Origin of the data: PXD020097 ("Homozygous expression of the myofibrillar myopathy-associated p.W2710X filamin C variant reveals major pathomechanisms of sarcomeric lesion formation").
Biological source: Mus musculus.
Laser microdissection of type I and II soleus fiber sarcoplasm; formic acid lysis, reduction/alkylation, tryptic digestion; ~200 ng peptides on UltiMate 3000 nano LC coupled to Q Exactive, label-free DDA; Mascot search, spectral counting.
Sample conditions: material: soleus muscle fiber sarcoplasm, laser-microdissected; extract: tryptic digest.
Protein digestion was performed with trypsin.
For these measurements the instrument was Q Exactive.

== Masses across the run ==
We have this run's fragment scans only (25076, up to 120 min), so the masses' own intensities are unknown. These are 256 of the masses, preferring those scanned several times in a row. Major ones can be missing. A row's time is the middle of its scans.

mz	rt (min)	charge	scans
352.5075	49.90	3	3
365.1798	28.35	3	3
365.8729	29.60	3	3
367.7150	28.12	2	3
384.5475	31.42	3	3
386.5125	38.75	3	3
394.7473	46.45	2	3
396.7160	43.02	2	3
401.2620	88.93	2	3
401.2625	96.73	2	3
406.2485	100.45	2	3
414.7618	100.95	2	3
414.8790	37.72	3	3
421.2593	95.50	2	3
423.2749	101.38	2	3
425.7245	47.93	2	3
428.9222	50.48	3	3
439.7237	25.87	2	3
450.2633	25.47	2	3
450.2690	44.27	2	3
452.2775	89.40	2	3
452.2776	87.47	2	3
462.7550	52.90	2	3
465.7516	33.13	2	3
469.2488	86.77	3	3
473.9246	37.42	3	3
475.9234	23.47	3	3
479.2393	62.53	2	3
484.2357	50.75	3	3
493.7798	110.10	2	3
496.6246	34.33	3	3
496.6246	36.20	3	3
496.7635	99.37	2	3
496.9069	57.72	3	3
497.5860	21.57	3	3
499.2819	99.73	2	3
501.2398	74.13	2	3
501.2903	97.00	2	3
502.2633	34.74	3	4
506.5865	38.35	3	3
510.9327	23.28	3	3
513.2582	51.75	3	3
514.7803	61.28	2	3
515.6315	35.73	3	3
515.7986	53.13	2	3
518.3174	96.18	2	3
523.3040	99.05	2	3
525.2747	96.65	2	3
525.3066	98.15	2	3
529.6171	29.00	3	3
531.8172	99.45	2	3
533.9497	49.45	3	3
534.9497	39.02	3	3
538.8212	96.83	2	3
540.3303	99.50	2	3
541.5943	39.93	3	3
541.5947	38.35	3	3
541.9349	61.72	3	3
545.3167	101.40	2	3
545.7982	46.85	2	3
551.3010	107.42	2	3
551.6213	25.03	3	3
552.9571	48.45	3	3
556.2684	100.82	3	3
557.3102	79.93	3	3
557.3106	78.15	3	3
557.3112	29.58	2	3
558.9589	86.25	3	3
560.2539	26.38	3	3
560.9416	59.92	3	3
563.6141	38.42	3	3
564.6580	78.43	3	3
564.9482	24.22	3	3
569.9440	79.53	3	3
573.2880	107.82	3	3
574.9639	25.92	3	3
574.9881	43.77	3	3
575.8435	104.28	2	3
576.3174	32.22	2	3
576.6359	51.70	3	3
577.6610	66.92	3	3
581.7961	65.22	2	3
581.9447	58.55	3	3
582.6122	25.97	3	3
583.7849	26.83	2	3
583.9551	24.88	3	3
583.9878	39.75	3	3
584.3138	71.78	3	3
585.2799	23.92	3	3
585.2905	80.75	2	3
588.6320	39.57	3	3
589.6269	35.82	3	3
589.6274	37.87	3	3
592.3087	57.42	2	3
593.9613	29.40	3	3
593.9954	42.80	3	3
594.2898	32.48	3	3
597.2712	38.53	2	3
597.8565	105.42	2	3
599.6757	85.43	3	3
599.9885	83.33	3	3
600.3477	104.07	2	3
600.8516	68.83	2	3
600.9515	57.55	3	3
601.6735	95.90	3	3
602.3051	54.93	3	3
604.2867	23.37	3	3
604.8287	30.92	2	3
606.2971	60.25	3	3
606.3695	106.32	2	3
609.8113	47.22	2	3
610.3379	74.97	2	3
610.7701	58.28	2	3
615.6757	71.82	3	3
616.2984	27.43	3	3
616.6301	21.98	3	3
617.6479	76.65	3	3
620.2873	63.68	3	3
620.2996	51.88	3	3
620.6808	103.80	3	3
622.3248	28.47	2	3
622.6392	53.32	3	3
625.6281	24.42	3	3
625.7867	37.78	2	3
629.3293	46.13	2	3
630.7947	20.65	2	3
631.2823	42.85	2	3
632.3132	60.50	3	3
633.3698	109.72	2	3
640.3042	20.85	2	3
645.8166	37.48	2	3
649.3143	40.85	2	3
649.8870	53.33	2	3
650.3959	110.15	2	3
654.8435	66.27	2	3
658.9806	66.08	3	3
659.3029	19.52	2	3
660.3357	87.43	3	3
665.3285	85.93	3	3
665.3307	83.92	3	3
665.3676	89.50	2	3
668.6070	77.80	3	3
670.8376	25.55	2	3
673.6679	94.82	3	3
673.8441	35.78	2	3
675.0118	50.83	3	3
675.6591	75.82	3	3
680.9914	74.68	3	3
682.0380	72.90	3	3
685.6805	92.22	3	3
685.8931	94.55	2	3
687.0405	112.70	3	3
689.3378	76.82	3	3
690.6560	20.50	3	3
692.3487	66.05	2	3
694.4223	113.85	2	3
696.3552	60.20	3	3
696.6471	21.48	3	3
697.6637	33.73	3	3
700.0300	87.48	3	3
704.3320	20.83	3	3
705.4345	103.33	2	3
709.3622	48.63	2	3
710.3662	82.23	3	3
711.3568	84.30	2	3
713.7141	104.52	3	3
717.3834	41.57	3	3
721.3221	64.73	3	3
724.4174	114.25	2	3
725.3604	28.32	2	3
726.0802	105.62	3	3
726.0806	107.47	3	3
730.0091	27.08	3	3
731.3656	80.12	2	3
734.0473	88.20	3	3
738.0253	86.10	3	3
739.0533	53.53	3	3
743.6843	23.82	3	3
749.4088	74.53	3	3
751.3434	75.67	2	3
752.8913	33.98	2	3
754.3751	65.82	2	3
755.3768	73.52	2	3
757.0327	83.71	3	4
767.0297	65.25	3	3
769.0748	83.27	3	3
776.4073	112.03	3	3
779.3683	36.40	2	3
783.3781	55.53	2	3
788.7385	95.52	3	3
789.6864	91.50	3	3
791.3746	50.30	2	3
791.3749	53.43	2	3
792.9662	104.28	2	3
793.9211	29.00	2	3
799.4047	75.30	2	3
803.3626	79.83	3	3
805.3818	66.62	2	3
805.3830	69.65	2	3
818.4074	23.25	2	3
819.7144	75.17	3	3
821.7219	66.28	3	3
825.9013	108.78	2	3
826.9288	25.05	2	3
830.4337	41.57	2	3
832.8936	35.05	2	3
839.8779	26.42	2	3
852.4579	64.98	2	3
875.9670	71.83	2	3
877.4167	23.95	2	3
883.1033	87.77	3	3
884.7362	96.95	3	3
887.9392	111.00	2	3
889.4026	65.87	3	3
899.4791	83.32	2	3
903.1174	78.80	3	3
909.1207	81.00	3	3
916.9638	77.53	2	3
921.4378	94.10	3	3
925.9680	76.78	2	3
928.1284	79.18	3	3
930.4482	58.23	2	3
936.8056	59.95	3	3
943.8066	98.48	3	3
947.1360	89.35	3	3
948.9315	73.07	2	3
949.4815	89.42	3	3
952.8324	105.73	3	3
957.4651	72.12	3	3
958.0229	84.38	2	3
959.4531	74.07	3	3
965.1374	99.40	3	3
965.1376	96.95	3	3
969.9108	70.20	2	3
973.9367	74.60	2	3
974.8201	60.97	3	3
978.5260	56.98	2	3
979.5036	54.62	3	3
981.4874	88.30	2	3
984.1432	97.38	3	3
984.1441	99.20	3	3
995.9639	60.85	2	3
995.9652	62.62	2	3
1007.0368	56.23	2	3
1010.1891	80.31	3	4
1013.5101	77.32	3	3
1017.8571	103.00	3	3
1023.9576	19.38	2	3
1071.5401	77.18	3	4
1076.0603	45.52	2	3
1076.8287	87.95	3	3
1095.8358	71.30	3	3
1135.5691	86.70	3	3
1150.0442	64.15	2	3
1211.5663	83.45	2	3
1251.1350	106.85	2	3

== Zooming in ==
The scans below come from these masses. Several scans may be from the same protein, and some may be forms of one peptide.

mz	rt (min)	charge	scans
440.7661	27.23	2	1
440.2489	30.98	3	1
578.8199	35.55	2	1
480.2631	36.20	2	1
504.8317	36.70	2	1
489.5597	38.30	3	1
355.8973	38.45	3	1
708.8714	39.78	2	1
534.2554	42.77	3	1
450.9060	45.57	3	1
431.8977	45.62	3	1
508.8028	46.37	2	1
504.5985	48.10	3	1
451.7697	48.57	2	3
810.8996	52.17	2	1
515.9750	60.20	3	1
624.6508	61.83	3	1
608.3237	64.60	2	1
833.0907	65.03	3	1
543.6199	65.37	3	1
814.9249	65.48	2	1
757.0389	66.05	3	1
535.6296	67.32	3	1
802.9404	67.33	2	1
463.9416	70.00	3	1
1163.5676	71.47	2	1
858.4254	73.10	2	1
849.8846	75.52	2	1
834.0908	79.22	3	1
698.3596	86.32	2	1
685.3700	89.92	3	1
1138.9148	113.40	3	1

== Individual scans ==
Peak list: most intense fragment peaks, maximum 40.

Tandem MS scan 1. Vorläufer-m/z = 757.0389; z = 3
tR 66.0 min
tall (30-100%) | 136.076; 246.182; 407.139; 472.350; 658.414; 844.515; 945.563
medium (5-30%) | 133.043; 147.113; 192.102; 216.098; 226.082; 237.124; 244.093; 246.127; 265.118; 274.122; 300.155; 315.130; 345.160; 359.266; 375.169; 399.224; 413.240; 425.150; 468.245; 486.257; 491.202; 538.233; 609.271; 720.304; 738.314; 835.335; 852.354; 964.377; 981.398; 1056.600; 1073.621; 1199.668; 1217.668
Ions assigned:
147.113: y1
246.182: y2
359.266: y3
472.350: y4
658.414: y6
844.515: y8
945.563: y9
1073.621: y10
1217.668: y12
265.118: b2
425.150: b3
538.233: b4
609.271: b5
738.314: b6
852.354: b7
981.398: b8
1056.600: y10-NH3
1199.668: y12-H2O
407.139: b3-H2O
720.304: b6-H2O
835.335: b7-NH3
964.377: b8-NH3
237.124: a2
216.098: SQ internal
226.082: EN-H2O internal
244.093: EN internal
246.127: C(cam)L-CO internal
274.122: C(cam)L internal
300.155: GEL internal
315.130: AEN internal
345.160: C(cam)LA internal
375.169: TC(cam)L internal
399.224: VGEL internal
413.240: GELI internal
133.043: Imm-C(cam)
136.076: Imm-Y
Candidate sequences:
* YTC(cam)LAENEAGSQTSVGELIVK (0.99)
From: Titin (Ttn, A2ASS6)

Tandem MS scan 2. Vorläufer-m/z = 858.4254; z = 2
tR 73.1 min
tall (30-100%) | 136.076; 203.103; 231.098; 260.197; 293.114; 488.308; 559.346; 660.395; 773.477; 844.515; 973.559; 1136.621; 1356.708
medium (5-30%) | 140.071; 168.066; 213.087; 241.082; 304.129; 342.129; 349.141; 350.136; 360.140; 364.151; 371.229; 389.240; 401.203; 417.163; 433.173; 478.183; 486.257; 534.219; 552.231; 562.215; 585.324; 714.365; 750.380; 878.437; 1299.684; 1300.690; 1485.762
Ions assigned:
260.197: y2
389.240: y3
488.308: y4
559.346: y5
660.395: y6
773.477: y7
844.515: y8
973.559: y9
1136.621: y10
1299.684: y11
1356.708: y12
1485.762: y13
231.098: b2
360.140: b3
417.163: b4
371.229: y3-H2O
213.087: b2-H2O
342.129: b3-H2O
562.215: b5-H2O
203.103: a2
293.114: YE internal
350.136: EGY internal
364.151: YEA internal
401.203: TAVE internal
136.076: Imm-Y
1300.690: y11 13C
Candidate sequences:
* TEEGYYEAITAVELK (0.99)
From: Titin (Ttn, A2ASS6)

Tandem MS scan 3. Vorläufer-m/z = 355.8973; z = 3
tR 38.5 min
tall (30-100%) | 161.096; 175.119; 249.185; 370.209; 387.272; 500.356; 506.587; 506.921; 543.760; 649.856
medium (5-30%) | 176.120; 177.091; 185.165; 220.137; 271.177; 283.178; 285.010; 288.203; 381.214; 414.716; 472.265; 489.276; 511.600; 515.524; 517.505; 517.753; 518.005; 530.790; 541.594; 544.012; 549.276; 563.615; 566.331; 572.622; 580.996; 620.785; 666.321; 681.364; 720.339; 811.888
Ions assigned:
175.119: y1
288.203: y2
387.272: y3
500.356: y4
283.178: b2
370.209: b3
566.331: b5
271.177: y2-NH3
381.214: PSPV internal
Candidate sequences:
* (cam)-KPSPVLVLR (0.40)
* K(cam)PSPVLVLR (0.20)
* something unlisted (0.40)
From: Titin (Ttn, A2ASS6), if the peptide is right

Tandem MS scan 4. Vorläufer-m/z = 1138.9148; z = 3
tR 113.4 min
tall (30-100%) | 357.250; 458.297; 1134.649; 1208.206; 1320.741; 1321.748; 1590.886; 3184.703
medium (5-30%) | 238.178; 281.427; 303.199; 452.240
Ions assigned:
357.250: y3
458.297: y4
1134.649: y10
1320.741: y12
1590.886: y15
1321.748: y12 13C
Candidate sequences:
* EDAGNYSFTIPALGLSTSGNVSVYSVDVITPLK (0.60)
* something unlisted (0.40)
From: Titin (Ttn, A2ASS6), if the peptide is right

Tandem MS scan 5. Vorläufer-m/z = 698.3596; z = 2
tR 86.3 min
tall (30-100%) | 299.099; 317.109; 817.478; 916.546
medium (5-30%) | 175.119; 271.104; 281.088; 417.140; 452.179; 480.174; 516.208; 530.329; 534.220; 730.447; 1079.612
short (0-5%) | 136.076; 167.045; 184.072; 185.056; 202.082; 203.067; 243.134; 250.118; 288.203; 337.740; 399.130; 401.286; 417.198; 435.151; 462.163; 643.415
Ions assigned:
175.119: y1
288.203: y2
401.286: y3
530.329: y4
643.415: y5
730.447: y6
817.478: y7
916.546: y8
1079.612: y9
203.067: b2
317.109: b3
480.174: b4
185.056: b2-H2O
299.099: b3-H2O
462.163: b4-H2O
452.179: a4
184.072: SN-H2O internal
202.082: SN internal
243.134: LE internal
417.198: SSLE internal
136.076: Imm-Y
Candidate sequences:
* (fo)-SSNYVSSLEILR (0.80)
* something unlisted (0.20)
From: Titin (Ttn, A2ASS6), if the peptide is right

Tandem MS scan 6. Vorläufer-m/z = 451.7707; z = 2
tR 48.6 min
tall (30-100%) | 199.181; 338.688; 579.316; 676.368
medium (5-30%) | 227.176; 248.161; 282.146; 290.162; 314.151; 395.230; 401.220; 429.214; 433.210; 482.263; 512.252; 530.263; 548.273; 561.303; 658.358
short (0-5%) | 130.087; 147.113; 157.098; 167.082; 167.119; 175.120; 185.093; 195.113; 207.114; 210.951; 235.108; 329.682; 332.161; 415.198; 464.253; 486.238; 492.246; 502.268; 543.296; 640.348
Ions assigned:
147.113: y1
248.161: y2
395.230: y3
482.263: y4
579.316: y5
290.162: y5++
676.368: y6
338.688: y6++
227.176: b2
130.087: y1-NH3
464.253: y4-H2O
561.303: y5-H2O
658.358: y6-H2O
329.682: y6-H2O++
199.181: a2
157.098: PS-CO internal
167.082: PS-H2O internal
167.119: PP-CO internal
185.093: PS internal
195.113: PP internal
207.114: SF-CO internal
235.108: SF internal
282.146: PPS internal
314.151: PSF-H2O internal
332.161: PSF internal
429.214: PPSF internal
433.210: PSFT internal
530.263: PPSFT internal
Candidate sequences:
* LIPPSFTK (0.50)
* IIPPSFTK (0.50)
From: Titin (Ttn, A2ASS6)

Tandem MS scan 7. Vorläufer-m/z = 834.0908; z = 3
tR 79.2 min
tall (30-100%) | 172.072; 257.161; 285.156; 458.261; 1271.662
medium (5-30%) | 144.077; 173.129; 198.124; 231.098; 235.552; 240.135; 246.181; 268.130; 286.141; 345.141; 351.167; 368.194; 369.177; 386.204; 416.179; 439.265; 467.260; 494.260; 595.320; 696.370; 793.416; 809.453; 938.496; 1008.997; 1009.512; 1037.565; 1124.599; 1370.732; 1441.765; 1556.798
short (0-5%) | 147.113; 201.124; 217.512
Ions assigned:
147.113: y1
246.181: y2
458.261: y4
595.320: y5
696.370: y6
809.453: y7
938.496: y8
1037.565: y9
1124.599: y10
1271.662: y11
1370.732: y12
1441.765: y13
1556.798: y14
172.072: b1
285.156: b2
386.204: b3
268.130: b2-NH3
368.194: b3-H2O
369.177: b3-NH3
467.260: b4-H2O
144.077: a1
257.161: a2
173.129: TV-CO internal
201.124: TV internal
231.098: TE internal
286.141: DAV internal
345.141: TQD internal
416.179: TQDA internal
Candidate sequences:
* (cam)-NLTVTETQDAVFSVELTHPDVK (0.90)
From: Titin (Ttn, A2ASS6)

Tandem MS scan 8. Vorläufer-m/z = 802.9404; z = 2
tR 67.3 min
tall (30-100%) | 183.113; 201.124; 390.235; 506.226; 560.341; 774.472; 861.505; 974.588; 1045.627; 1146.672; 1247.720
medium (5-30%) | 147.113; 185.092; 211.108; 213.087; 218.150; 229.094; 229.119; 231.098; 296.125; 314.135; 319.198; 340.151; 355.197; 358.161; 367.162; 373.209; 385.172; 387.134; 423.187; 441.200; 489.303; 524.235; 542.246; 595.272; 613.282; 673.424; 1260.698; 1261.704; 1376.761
Ions assigned:
147.113: y1
218.150: y2
319.198: y3
390.235: y4
489.303: y5
560.341: y6
673.424: y7
774.472: y8
861.505: y9
974.588: y10
1045.627: y11
1146.672: y12
1247.720: y13
1376.761: y14
229.119: b2
358.161: b3
373.209: y4-NH3
211.108: b2-H2O
340.151: b3-H2O
441.200: b4-H2O
542.246: b5-H2O
613.282: b6-H2O
201.124: a2
213.087: ET-H2O internal
231.098: ET internal
Candidate sequences:
* EVETTALSTIAVATAK (0.99)
From: Titin (Ttn, A2ASS6)

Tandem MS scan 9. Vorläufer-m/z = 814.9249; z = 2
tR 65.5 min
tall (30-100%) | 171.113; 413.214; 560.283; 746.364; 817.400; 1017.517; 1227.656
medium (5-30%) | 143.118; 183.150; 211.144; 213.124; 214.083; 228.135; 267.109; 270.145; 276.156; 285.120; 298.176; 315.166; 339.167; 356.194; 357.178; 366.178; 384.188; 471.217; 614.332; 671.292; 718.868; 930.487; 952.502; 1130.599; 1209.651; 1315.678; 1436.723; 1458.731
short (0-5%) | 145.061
Ions assigned:
276.156: y2
413.214: y3
560.283: y4
746.364: y5
817.400: y6
930.487: y7
1017.517: y8
1130.599: y9
1227.656: y10
614.332: y10++
1458.731: y13
171.113: b2
228.135: b3
315.166: b4
1209.651: y10-H2O
384.188: b5-H2O
143.118: a2
145.061: GS internal
183.150: PI-CO internal
211.144: PI internal
267.109: HE internal
298.176: SPI internal
471.217: WFH internal
Candidate sequences:
* VAGSSPISIAWFHEK (0.99)
From: Titin (Ttn, A2ASS6)

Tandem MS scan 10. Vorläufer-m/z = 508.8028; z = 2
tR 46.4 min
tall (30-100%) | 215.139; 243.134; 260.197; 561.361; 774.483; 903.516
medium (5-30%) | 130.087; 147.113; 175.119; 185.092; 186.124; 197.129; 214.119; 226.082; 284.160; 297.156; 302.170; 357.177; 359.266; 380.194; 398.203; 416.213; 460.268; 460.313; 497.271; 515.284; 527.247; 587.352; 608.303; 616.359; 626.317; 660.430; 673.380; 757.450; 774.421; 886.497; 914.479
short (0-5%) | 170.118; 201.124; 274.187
Ions assigned:
147.113: y1
260.197: y2
359.266: y3
460.313: y4
561.361: y5
660.430: y6
903.516: y8
243.134: b2
357.177: b3
130.087: y1-NH3
757.450: y7-NH3
886.497: y8-NH3
215.139: a2
186.124: NV-CO internal
201.124: VT internal
214.119: NV internal
284.160: VTT-H2O internal
302.170: VTT internal
416.213: NVTT internal
Candidate sequences:
* IENVTTVLK (0.99)
From: Titin (Ttn, A2ASS6)

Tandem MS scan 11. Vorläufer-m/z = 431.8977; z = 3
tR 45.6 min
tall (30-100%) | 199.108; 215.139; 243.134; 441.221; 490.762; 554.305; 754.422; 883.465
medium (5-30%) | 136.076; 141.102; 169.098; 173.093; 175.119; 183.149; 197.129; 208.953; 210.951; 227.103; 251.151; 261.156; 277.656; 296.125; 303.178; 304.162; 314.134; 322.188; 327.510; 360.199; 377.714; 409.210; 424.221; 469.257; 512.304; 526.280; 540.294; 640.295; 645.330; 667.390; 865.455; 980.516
Ions assigned:
175.119: y1
304.162: y2
441.221: y3
554.305: y4
277.656: y4++
667.390: y5
754.422: y6
377.714: y6++
883.465: y7
980.516: y8
490.762: y8++
327.510: y8+++
526.280: y9++
243.134: b2
865.455: y7-H2O
215.139: a2
141.102: AP-CO internal
169.098: AP internal
199.108: PE-CO internal
227.103: PE internal
251.151: LH internal
296.125: PES-H2O internal
314.134: PES internal
Candidate sequences:
* LEAPESILHER (0.99)
From: Titin (Ttn, A2ASS6)

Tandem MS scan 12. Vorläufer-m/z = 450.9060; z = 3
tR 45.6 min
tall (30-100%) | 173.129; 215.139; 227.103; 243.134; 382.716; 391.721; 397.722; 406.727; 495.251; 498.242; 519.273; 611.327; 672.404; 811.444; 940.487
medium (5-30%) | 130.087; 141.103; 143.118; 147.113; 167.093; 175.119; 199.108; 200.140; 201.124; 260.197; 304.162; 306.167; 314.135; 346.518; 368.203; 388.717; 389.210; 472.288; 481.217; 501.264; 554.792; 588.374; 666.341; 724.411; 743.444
Against scan 11, the neutral mass is about 57.02 Da heavier. The peaks in common include that scan's b2, y1 and y2. Shifted by that mass, divided by the ion's charge: that scan's y3 to 498.242, y4 to 611.327, y4++ to 306.167, y5 to 724.411, y6 to 811.444.
Ions assigned:
175.119: y1
304.162: y2
498.242: y3
611.327: y4
306.167: y4++
724.411: y5
811.444: y6
940.487: y7
519.273: y8++
346.518: y8+++
554.792: y9++
243.134: b2
481.217: y3-NH3
215.139: a2
173.129: SI-CO internal
199.108: PE-CO internal
201.124: SI internal
227.103: PE internal
314.135: PES internal
Candidate sequences:
* LEAPESILH(cam)ER (0.75)
* something unlisted (0.25)
From: Titin (Ttn, A2ASS6), if the peptide is right

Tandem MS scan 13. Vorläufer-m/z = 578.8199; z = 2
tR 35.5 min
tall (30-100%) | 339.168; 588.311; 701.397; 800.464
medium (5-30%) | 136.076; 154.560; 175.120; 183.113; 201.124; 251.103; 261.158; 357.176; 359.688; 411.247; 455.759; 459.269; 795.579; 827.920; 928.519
Ions assigned:
175.120: y1
459.269: y3
588.311: y4
701.397: y5
800.464: y6
928.519: y7
357.176: b3
455.759: y7-H2O++
339.168: b3-H2O
201.124: a2
Candidate sequences:
* EVQVIEK(fo)QR (0.90)
From: Titin (Ttn, A2ASS6)

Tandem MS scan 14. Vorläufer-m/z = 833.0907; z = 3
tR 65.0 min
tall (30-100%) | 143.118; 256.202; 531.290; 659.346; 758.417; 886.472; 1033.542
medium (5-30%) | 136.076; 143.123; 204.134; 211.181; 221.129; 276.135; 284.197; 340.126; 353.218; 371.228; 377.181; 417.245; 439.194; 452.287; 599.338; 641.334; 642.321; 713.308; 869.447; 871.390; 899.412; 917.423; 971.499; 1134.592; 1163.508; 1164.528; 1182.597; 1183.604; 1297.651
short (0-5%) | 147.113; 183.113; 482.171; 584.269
Ions assigned:
147.113: y1
204.134: y2
417.245: y4
531.290: y5
659.346: y6
758.417: y7
886.472: y8
1033.542: y9
1134.592: y10
1297.651: y11
284.197: b2
371.228: b3
599.338: b5
971.499: b8
642.321: y6-NH3
869.447: y8-NH3
353.218: b3-H2O
452.287: b4-H2O
1182.597: b11-H2O
143.118: a1
256.202: a2
276.135: FQ internal
377.181: TFQ internal
136.076: Imm-Y
1183.604: b11-H2O 13C
Candidate sequences:
* (cam)-ILSVEKEDAGTYTFQVQNNVGK (0.75)
* something unlisted (0.25)
From: Titin (Ttn, A2ASS6), if the peptide is right

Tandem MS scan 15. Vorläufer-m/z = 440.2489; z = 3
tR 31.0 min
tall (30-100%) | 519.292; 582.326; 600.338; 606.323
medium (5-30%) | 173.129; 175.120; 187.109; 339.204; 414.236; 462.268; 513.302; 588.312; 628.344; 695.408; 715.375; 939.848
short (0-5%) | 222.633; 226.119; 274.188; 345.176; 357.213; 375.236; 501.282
Ions assigned:
175.120: y1
274.188: y2
375.236: y3
462.268: y4
519.292: y5
606.323: y6
357.213: b3
414.236: b4
513.302: b5
600.338: b6
222.633: y4-H2O++
501.282: y5-H2O
588.312: y6-H2O
339.204: b3-H2O
582.326: b6-H2O
695.408: b7-H2O
187.109: VS internal
345.176: SISG internal
Candidate sequences:
* KEVGVSISGSTVR (0.99)
From: Titin (Ttn, A2ASS6)

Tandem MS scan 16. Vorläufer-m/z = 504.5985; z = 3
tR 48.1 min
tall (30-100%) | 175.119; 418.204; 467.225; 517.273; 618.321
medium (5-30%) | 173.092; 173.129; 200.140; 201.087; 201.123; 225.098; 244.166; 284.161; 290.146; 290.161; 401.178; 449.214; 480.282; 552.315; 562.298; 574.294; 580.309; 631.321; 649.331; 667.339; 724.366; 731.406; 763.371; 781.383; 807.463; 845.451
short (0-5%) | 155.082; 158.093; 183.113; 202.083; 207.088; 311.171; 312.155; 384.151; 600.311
Ions assigned:
175.119: y1
290.146: y2
418.204: y3
517.273: y4
618.321: y5
731.406: y6
845.451: y7
225.098: b2
467.225: b4
580.309: b5
667.339: b6
781.383: b7
158.093: y1-NH3
401.178: y3-NH3
600.311: y5-H2O
207.088: b2-H2O
449.214: b4-H2O
562.298: b5-H2O
649.331: b6-H2O
763.371: b7-H2O
552.315: a5
173.129: SL-CO internal
183.113: SL-H2O internal
201.123: SL internal
202.083: SN internal
Candidate sequences:
* HSLELSNLTVQDR (0.99)
From: Titin (Ttn, A2ASS6)

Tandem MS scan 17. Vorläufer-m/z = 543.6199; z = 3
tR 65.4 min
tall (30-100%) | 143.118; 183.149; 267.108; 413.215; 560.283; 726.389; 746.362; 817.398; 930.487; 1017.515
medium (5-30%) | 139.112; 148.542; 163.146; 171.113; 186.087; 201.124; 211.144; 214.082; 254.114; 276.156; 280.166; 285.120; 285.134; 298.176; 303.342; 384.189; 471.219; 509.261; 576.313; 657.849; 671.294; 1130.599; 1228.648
The same neutral mass as scan 9, in a different charge state and at about the same time. The peaks in common include that scan's y2, y3, y4, y5, y6, y7, y8 and y9.
Ions assigned:
276.156: y2
413.215: y3
560.283: y4
746.362: y5
817.398: y6
930.487: y7
1017.515: y8
509.261: y8++
1130.599: y9
657.849: y11++
171.113: b2
384.189: b5-H2O
143.118: a2
183.149: PI-CO internal
201.124: IS internal
211.144: PI internal
267.108: HE internal
280.166: SPI-H2O internal
285.134: FH internal
298.176: SPI internal
Candidate sequences:
* VAGSSPISIAWFHEK (0.99)
From: Titin (Ttn, A2ASS6)

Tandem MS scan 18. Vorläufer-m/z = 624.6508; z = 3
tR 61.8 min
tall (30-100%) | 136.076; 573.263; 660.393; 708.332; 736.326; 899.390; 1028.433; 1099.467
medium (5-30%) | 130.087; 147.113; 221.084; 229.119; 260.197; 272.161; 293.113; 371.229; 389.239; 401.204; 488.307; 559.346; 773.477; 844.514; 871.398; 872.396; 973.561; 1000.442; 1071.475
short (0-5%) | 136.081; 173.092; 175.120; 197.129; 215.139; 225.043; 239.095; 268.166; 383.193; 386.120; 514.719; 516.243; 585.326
Relative to scan 2, this peptide measures about 156.09 Da heavier. Recurring here: scan 2's y2, y3, y4, y5, y6, y7, y8 and y9. Moved by the same mass: that scan's b3 to 516.243 (b4 here), b4 to 573.263 (b5 here).
Ions assigned:
147.113: y1
260.197: y2
389.239: y3
488.307: y4
559.346: y5
660.393: y6
773.477: y7
844.514: y8
973.561: y9
516.243: b4
573.263: b5
736.326: b6
899.390: b7
1028.433: b8
514.719: b8++
1099.467: b9
130.087: y1-NH3
371.229: y3-H2O
708.332: a6
871.398: a7
1000.442: a8
1071.475: a9
173.092: TA internal
197.129: IT-H2O internal
215.139: IT internal
229.119: VE internal
272.161: TAV internal
293.113: YE internal
401.204: TAVE internal
136.076: Imm-Y
Candidate sequences:
* RTEEGYYEAITAVELK (0.99)
From: Titin (Ttn, A2ASS6)

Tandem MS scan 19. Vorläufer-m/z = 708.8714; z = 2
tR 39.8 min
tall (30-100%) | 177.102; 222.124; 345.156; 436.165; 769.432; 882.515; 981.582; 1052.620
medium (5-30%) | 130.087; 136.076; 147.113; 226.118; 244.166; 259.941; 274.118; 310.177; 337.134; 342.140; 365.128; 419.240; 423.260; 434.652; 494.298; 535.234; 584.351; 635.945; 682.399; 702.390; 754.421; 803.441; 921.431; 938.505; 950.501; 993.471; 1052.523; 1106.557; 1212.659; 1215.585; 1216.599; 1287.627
Ions assigned:
147.113: y1
244.166: y2
682.399: y6
769.432: y7
882.515: y8
981.582: y9
1052.620: y10
1212.659: y11
365.128: b2
436.165: b3
535.234: b4
130.087: y1-NH3
177.102: a1
337.134: a2
226.118: PQ internal
Candidate sequences:
* (cam)-FC(cam)AVISGRPQPK (0.85)
* something unlisted (0.15)
From: Titin (Ttn, A2ASS6)

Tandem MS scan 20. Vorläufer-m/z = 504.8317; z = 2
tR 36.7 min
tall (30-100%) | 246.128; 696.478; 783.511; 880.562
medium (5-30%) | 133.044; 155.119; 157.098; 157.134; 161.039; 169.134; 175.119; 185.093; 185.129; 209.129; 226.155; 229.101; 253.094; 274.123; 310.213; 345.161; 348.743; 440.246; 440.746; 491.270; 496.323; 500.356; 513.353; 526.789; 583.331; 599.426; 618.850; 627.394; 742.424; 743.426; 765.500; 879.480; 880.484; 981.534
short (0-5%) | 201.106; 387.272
Ions assigned:
175.119: y1
387.272: y3
500.356: y4
599.426: y5
696.478: y6
348.743: y6++
783.511: y7
880.562: y8
226.155: b2
765.500: y7-H2O
209.129: b2-NH3
496.323: precursor-NH3++
157.098: PS-CO internal
185.093: PS internal
310.213: PVL internal
Candidate sequences:
* KPSPVLVLR (0.99)
From: Titin (Ttn, A2ASS6)
Likely co-fragmented peptide: C(cam)LALATHDNPLKR/3 at m/z 503.61, with b2 274.123, b3 345.161, y4 513.353, y5 627.394, y6 742.424, y7 879.480

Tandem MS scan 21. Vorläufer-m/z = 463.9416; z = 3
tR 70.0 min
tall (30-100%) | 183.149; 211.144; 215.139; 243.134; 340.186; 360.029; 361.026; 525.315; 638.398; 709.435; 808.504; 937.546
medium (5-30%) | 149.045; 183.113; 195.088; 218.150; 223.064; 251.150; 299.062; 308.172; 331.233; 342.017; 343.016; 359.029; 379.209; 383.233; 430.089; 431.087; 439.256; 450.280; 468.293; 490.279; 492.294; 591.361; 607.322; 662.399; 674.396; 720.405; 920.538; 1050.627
Ions assigned:
218.150: y2
331.233: y3
468.293: y4
525.315: y5
638.398: y6
709.435: y7
808.504: y8
937.546: y9
1050.627: y10
383.233: y11+++
243.134: b2
340.186: b3
450.280: y4-H2O
215.139: a2
183.149: PL-CO internal
195.088: GH internal
211.144: PL internal
251.150: HL internal
308.172: LGH internal
379.209: ALGH internal
439.256: PLEV internal
Candidate sequences:
* IEPLEVALGHLAK (0.99)
From: Titin (Ttn, A2ASS6)

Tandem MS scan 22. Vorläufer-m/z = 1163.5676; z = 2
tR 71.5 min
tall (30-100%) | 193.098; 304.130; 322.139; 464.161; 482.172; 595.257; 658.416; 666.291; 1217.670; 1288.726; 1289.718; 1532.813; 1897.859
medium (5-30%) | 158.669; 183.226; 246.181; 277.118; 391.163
Ions assigned:
246.181: y2
658.416: y6
1217.670: y12
1288.726: y13
322.139: b2
482.172: b3
595.257: b4
666.291: b5
304.130: b2-H2O
464.161: b3-H2O
193.098: a1
1289.718: y13 13C
Candidate sequences:
* (cam)-YTC(cam)LAENEAGSQTSVGELIVK (0.40)
* something unlisted (0.60)
From: Titin (Ttn, A2ASS6), if the peptide is right

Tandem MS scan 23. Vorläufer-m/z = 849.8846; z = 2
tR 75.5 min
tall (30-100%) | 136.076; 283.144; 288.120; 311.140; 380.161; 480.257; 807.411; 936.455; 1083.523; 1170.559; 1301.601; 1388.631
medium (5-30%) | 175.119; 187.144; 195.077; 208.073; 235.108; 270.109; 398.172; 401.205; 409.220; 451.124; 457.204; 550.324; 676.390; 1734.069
Ions assigned:
175.119: y1
409.220: y3
480.257: y4
807.411: y7
936.455: y8
1083.523: y9
1170.559: y10
1301.601: y11
1388.631: y12
311.140: b2
398.172: b3
380.161: b3-H2O
283.144: a2
235.108: FS internal
457.204: ENNV internal
136.076: Imm-Y
Candidate sequences:
* YFSMSFENNVASFR (0.99)
From: Titin (Ttn, A2ASS6)

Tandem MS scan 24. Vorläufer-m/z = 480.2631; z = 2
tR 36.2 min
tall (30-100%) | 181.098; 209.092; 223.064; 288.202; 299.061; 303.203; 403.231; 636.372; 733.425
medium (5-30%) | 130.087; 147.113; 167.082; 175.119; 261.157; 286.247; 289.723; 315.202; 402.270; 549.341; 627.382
Ions assigned:
147.113: y1
303.203: y2
402.270: y3
549.341: y4
636.372: y5
733.425: y6
130.087: y1-NH3
209.092: b2-H2O
403.231: FVK(fo) internal
Candidate sequences:
* EPPSFVK(fo)K (0.90)
From: Titin (Ttn, A2ASS6)

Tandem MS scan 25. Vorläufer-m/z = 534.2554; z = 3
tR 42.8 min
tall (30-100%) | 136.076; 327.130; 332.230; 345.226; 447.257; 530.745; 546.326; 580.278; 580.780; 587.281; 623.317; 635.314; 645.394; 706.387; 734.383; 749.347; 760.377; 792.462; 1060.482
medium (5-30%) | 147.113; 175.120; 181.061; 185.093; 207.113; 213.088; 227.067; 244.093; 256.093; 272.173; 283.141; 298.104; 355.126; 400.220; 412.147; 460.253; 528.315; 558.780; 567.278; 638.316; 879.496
Ions assigned:
147.113: y1
332.230: y3
447.257: y4
546.326: y5
645.394: y6
792.462: y7
879.496: y8
528.315: y5-H2O
227.067: b2-H2O
355.126: b3-H2O
412.147: b4-H2O
400.220: VDGK internal
136.076: Imm-Y
Candidate sequences:
* EDQGEYSFVVDGKK (0.99)
From: Titin (Ttn, A2ASS6)
Likely co-fragmented peptide: YRDTVVVQAGESFK/3 at m/z 533.61, with y5 567.278, b5 635.314, y6 638.316, b6 734.383

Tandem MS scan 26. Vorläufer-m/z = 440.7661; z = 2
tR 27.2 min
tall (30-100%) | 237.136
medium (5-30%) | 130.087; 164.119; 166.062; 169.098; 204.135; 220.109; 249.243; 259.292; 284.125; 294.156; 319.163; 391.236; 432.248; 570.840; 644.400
Ions assigned:
319.163: y2
432.248: y3
644.400: y5
391.236: y6++
237.136: b2
130.087: y1-NH3
Candidate sequences:
* VHIVID(cam)K (0.55)
* VHIVIDK(cam) (0.20)
* something unlisted (0.25)
From: Titin (Ttn, A2ASS6), if the peptide is right

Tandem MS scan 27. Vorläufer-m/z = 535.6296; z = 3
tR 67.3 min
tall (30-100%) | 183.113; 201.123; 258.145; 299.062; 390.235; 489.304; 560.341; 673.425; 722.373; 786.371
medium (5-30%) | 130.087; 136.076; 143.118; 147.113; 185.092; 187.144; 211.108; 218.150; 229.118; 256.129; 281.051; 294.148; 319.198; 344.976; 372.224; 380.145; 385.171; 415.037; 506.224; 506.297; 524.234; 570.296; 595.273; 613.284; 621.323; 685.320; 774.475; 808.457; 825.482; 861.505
Same neutral mass as scan 8, at another charge and at about the same time. Recurring here: that scan's y2, y3, y4, y5, y6, y7, y8 and y9.
Ions assigned:
147.113: y1
218.150: y2
319.198: y3
390.235: y4
489.304: y5
560.341: y6
673.425: y7
774.475: y8
861.505: y9
229.118: b2
130.087: y1-NH3
372.224: y4-H2O
211.108: b2-H2O
613.284: b6-H2O
201.123: a2
Candidate sequences:
* EVETTALSTIAVATAK (0.99)
From: Titin (Ttn, A2ASS6)

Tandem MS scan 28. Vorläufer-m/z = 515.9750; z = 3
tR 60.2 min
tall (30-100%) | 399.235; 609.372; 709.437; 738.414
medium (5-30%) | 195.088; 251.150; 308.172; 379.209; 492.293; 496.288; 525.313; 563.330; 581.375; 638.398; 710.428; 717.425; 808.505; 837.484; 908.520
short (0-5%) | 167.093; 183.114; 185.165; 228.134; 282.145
Relative to scan 21, this peptide measures about 156.10 Da heavier. Recurring here: that scan's y5, y6, y7 and y8. Shifted by that mass: that scan's b2 to 399.235 (b3 here), b3 to 496.288 (b4 here).
Ions assigned:
525.313: y5
638.398: y6
709.437: y7
808.505: y8
399.235: b3
496.288: b4
609.372: b5
738.414: b6
837.484: b7
908.520: b8
581.375: a5
167.093: GH-CO internal
195.088: GH internal
251.150: HL internal
308.172: LGH internal
379.209: ALGH internal
Candidate sequences:
* RIEPLEVALGHLAK (0.99)
From: Titin (Ttn, A2ASS6)

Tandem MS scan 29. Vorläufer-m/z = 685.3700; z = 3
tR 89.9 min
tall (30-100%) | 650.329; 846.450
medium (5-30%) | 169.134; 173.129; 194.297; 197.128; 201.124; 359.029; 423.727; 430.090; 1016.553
Ions assigned:
650.329: y5
846.450: y7
423.727: y7++
1016.553: y9
197.128: a2
173.129: TV-CO internal
201.124: TV internal
Candidate sequences:
* (pyro)-QLKDIEQTVGLPVTLTC(cam)R (0.60)
* something unlisted (0.40)
From: Titin (Ttn, A2ASS6), if the peptide is right

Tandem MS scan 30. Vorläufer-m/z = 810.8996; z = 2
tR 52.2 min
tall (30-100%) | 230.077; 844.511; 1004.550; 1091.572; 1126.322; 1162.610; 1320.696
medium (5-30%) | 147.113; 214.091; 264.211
Ions assigned:
147.113: y1
844.511: y7
1004.550: y8
1091.572: y9
1162.610: y10
1320.696: y12
230.077: b2
Candidate sequences:
* NDAGTASC(cam)SIELK(fo)VK (0.75)
* NDAGTASC(cam)SIELKVK(fo) (0.10)
* NDAGTASC(cam)S(fo)IELKVK (0.05)
From: Titin (Ttn, A2ASS6)

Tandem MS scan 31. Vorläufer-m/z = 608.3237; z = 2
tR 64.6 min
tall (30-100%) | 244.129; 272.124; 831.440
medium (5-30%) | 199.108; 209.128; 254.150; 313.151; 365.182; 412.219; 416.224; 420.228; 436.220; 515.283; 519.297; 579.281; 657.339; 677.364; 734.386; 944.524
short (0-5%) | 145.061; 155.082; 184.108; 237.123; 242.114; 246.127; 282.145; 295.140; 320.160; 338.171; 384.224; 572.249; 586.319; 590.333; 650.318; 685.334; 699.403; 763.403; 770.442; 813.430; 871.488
Ions assigned:
420.228: y3
519.297: y4
590.333: y5
677.364: y6
734.386: y7
831.440: y8
416.224: y8++
944.524: y9
272.124: b2
813.430: y8-H2O
145.061: a1
244.129: a2
155.082: PG internal
242.114: PGS internal
313.151: PGSA internal
412.219: PGSAV internal
572.249: PGSAVC(cam) internal
Candidate sequences:
* (cam)-DVLPGSAVC(cam)LK (0.65)
* D(cam)VLPGSAVC(cam)LK (0.05)
* something unlisted (0.30)
From: Titin (Ttn, A2ASS6), if the peptide is right

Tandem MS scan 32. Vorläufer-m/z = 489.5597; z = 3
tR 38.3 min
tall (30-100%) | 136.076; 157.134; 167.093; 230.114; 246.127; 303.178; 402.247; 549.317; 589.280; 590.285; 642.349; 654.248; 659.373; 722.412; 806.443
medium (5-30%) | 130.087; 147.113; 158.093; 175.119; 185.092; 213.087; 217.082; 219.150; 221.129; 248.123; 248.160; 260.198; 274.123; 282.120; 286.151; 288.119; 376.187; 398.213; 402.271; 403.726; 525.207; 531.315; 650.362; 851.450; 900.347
Ions assigned:
175.119: y1
303.178: y3
402.247: y4
549.317: y5
650.362: y6
282.120: b2
525.207: b5
654.248: b6
158.093: y1-NH3
286.151: y3-NH3
398.213: y7-H2O++
900.347: b8-H2O
167.093: a1
136.076: Imm-Y
Candidate sequences:
* H(cam)SDAGEYTFVAGR (0.50)
* (cam)-HSDAGEYTFVAGR (0.20)
* something unlisted (0.30)
From: Titin (Ttn, A2ASS6), if the peptide is right

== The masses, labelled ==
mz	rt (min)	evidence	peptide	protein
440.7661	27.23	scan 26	VHIVID(cam)K (uncertain)	Ttn, if the peptide is right
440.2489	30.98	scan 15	KEVGVSISGSTVR	Ttn
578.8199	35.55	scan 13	EVQVIEK(fo)QR	Ttn
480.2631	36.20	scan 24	EPPSFVK(fo)K	Ttn
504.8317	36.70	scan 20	KPSPVLVLR	Ttn
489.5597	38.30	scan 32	H(cam)SDAGEYTFVAGR (uncertain)	Ttn, if the peptide is right
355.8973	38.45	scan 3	(cam)-KPSPVLVLR (only a guess)	Ttn, if the peptide is right
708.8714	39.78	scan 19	(cam)-FC(cam)AVISGRPQPK	Ttn
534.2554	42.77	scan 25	EDQGEYSFVVDGKK	Ttn
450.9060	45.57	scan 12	LEAPESILH(cam)ER (uncertain)	Ttn, if the peptide is right
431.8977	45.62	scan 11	LEAPESILHER	Ttn
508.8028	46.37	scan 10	IENVTTVLK	Ttn
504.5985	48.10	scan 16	HSLELSNLTVQDR	Ttn
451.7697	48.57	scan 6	LIPPSFTK (I or L uncertain)	Ttn
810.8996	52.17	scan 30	NDAGTASC(cam)SIELK(fo)VK (site uncertain)	Ttn
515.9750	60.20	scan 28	RIEPLEVALGHLAK	Ttn
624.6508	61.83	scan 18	RTEEGYYEAITAVELK	Ttn
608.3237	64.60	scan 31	(cam)-DVLPGSAVC(cam)LK (uncertain)	Ttn, if the peptide is right
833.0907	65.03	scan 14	(cam)-ILSVEKEDAGTYTFQVQNNVGK (uncertain)	Ttn, if the peptide is right
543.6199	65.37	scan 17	VAGSSPISIAWFHEK	Ttn
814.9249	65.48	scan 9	VAGSSPISIAWFHEK	Ttn
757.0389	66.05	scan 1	YTC(cam)LAENEAGSQTSVGELIVK	Ttn
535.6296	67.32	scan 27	EVETTALSTIAVATAK	Ttn
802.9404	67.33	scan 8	EVETTALSTIAVATAK	Ttn
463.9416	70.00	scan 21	IEPLEVALGHLAK	Ttn
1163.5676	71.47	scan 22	(cam)-YTC(cam)LAENEAGSQTSVGELIVK (only a guess)	Ttn, if the peptide is right
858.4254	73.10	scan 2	TEEGYYEAITAVELK	Ttn
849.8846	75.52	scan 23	YFSMSFENNVASFR	Ttn
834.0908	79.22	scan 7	(cam)-NLTVTETQDAVFSVELTHPDVK	Ttn
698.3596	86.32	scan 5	(fo)-SSNYVSSLEILR (uncertain)	Ttn, if the peptide is right
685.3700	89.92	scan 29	(pyro)-QLKDIEQTVGLPVTLTC(cam)R (uncertain)	Ttn, if the peptide is right
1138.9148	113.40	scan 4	EDAGNYSFTIPALGLSTSGNVSVYSVDVITPLK (uncertain)	Ttn, if the peptide is right

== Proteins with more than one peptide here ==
- Scans 1, 2, 6, 7, 8, 9, 10, 11, 13, 15, 16, 17, 18, 19, 20, 21, 23, 24, 25, 27, 28 and 30: 20 peptides of Titin (Ttn, A2ASS6). These scans cover residues 651-666, 903-915, 2010-2025, 2337-2350, 2721-2742, 3161-3169, 3264-3275, 3439-3449, 4349-4362, 4494-4506, 4623-4630, 4882-4902, 5560-5567, 5754-5762, 5826-5840, 5942-5950, 6074-6087 and 6711-6725 of its 35213 residues. Scans 3, 4, 5, 12, 14, 22, 26, 29, 31 and 32 may belong here too.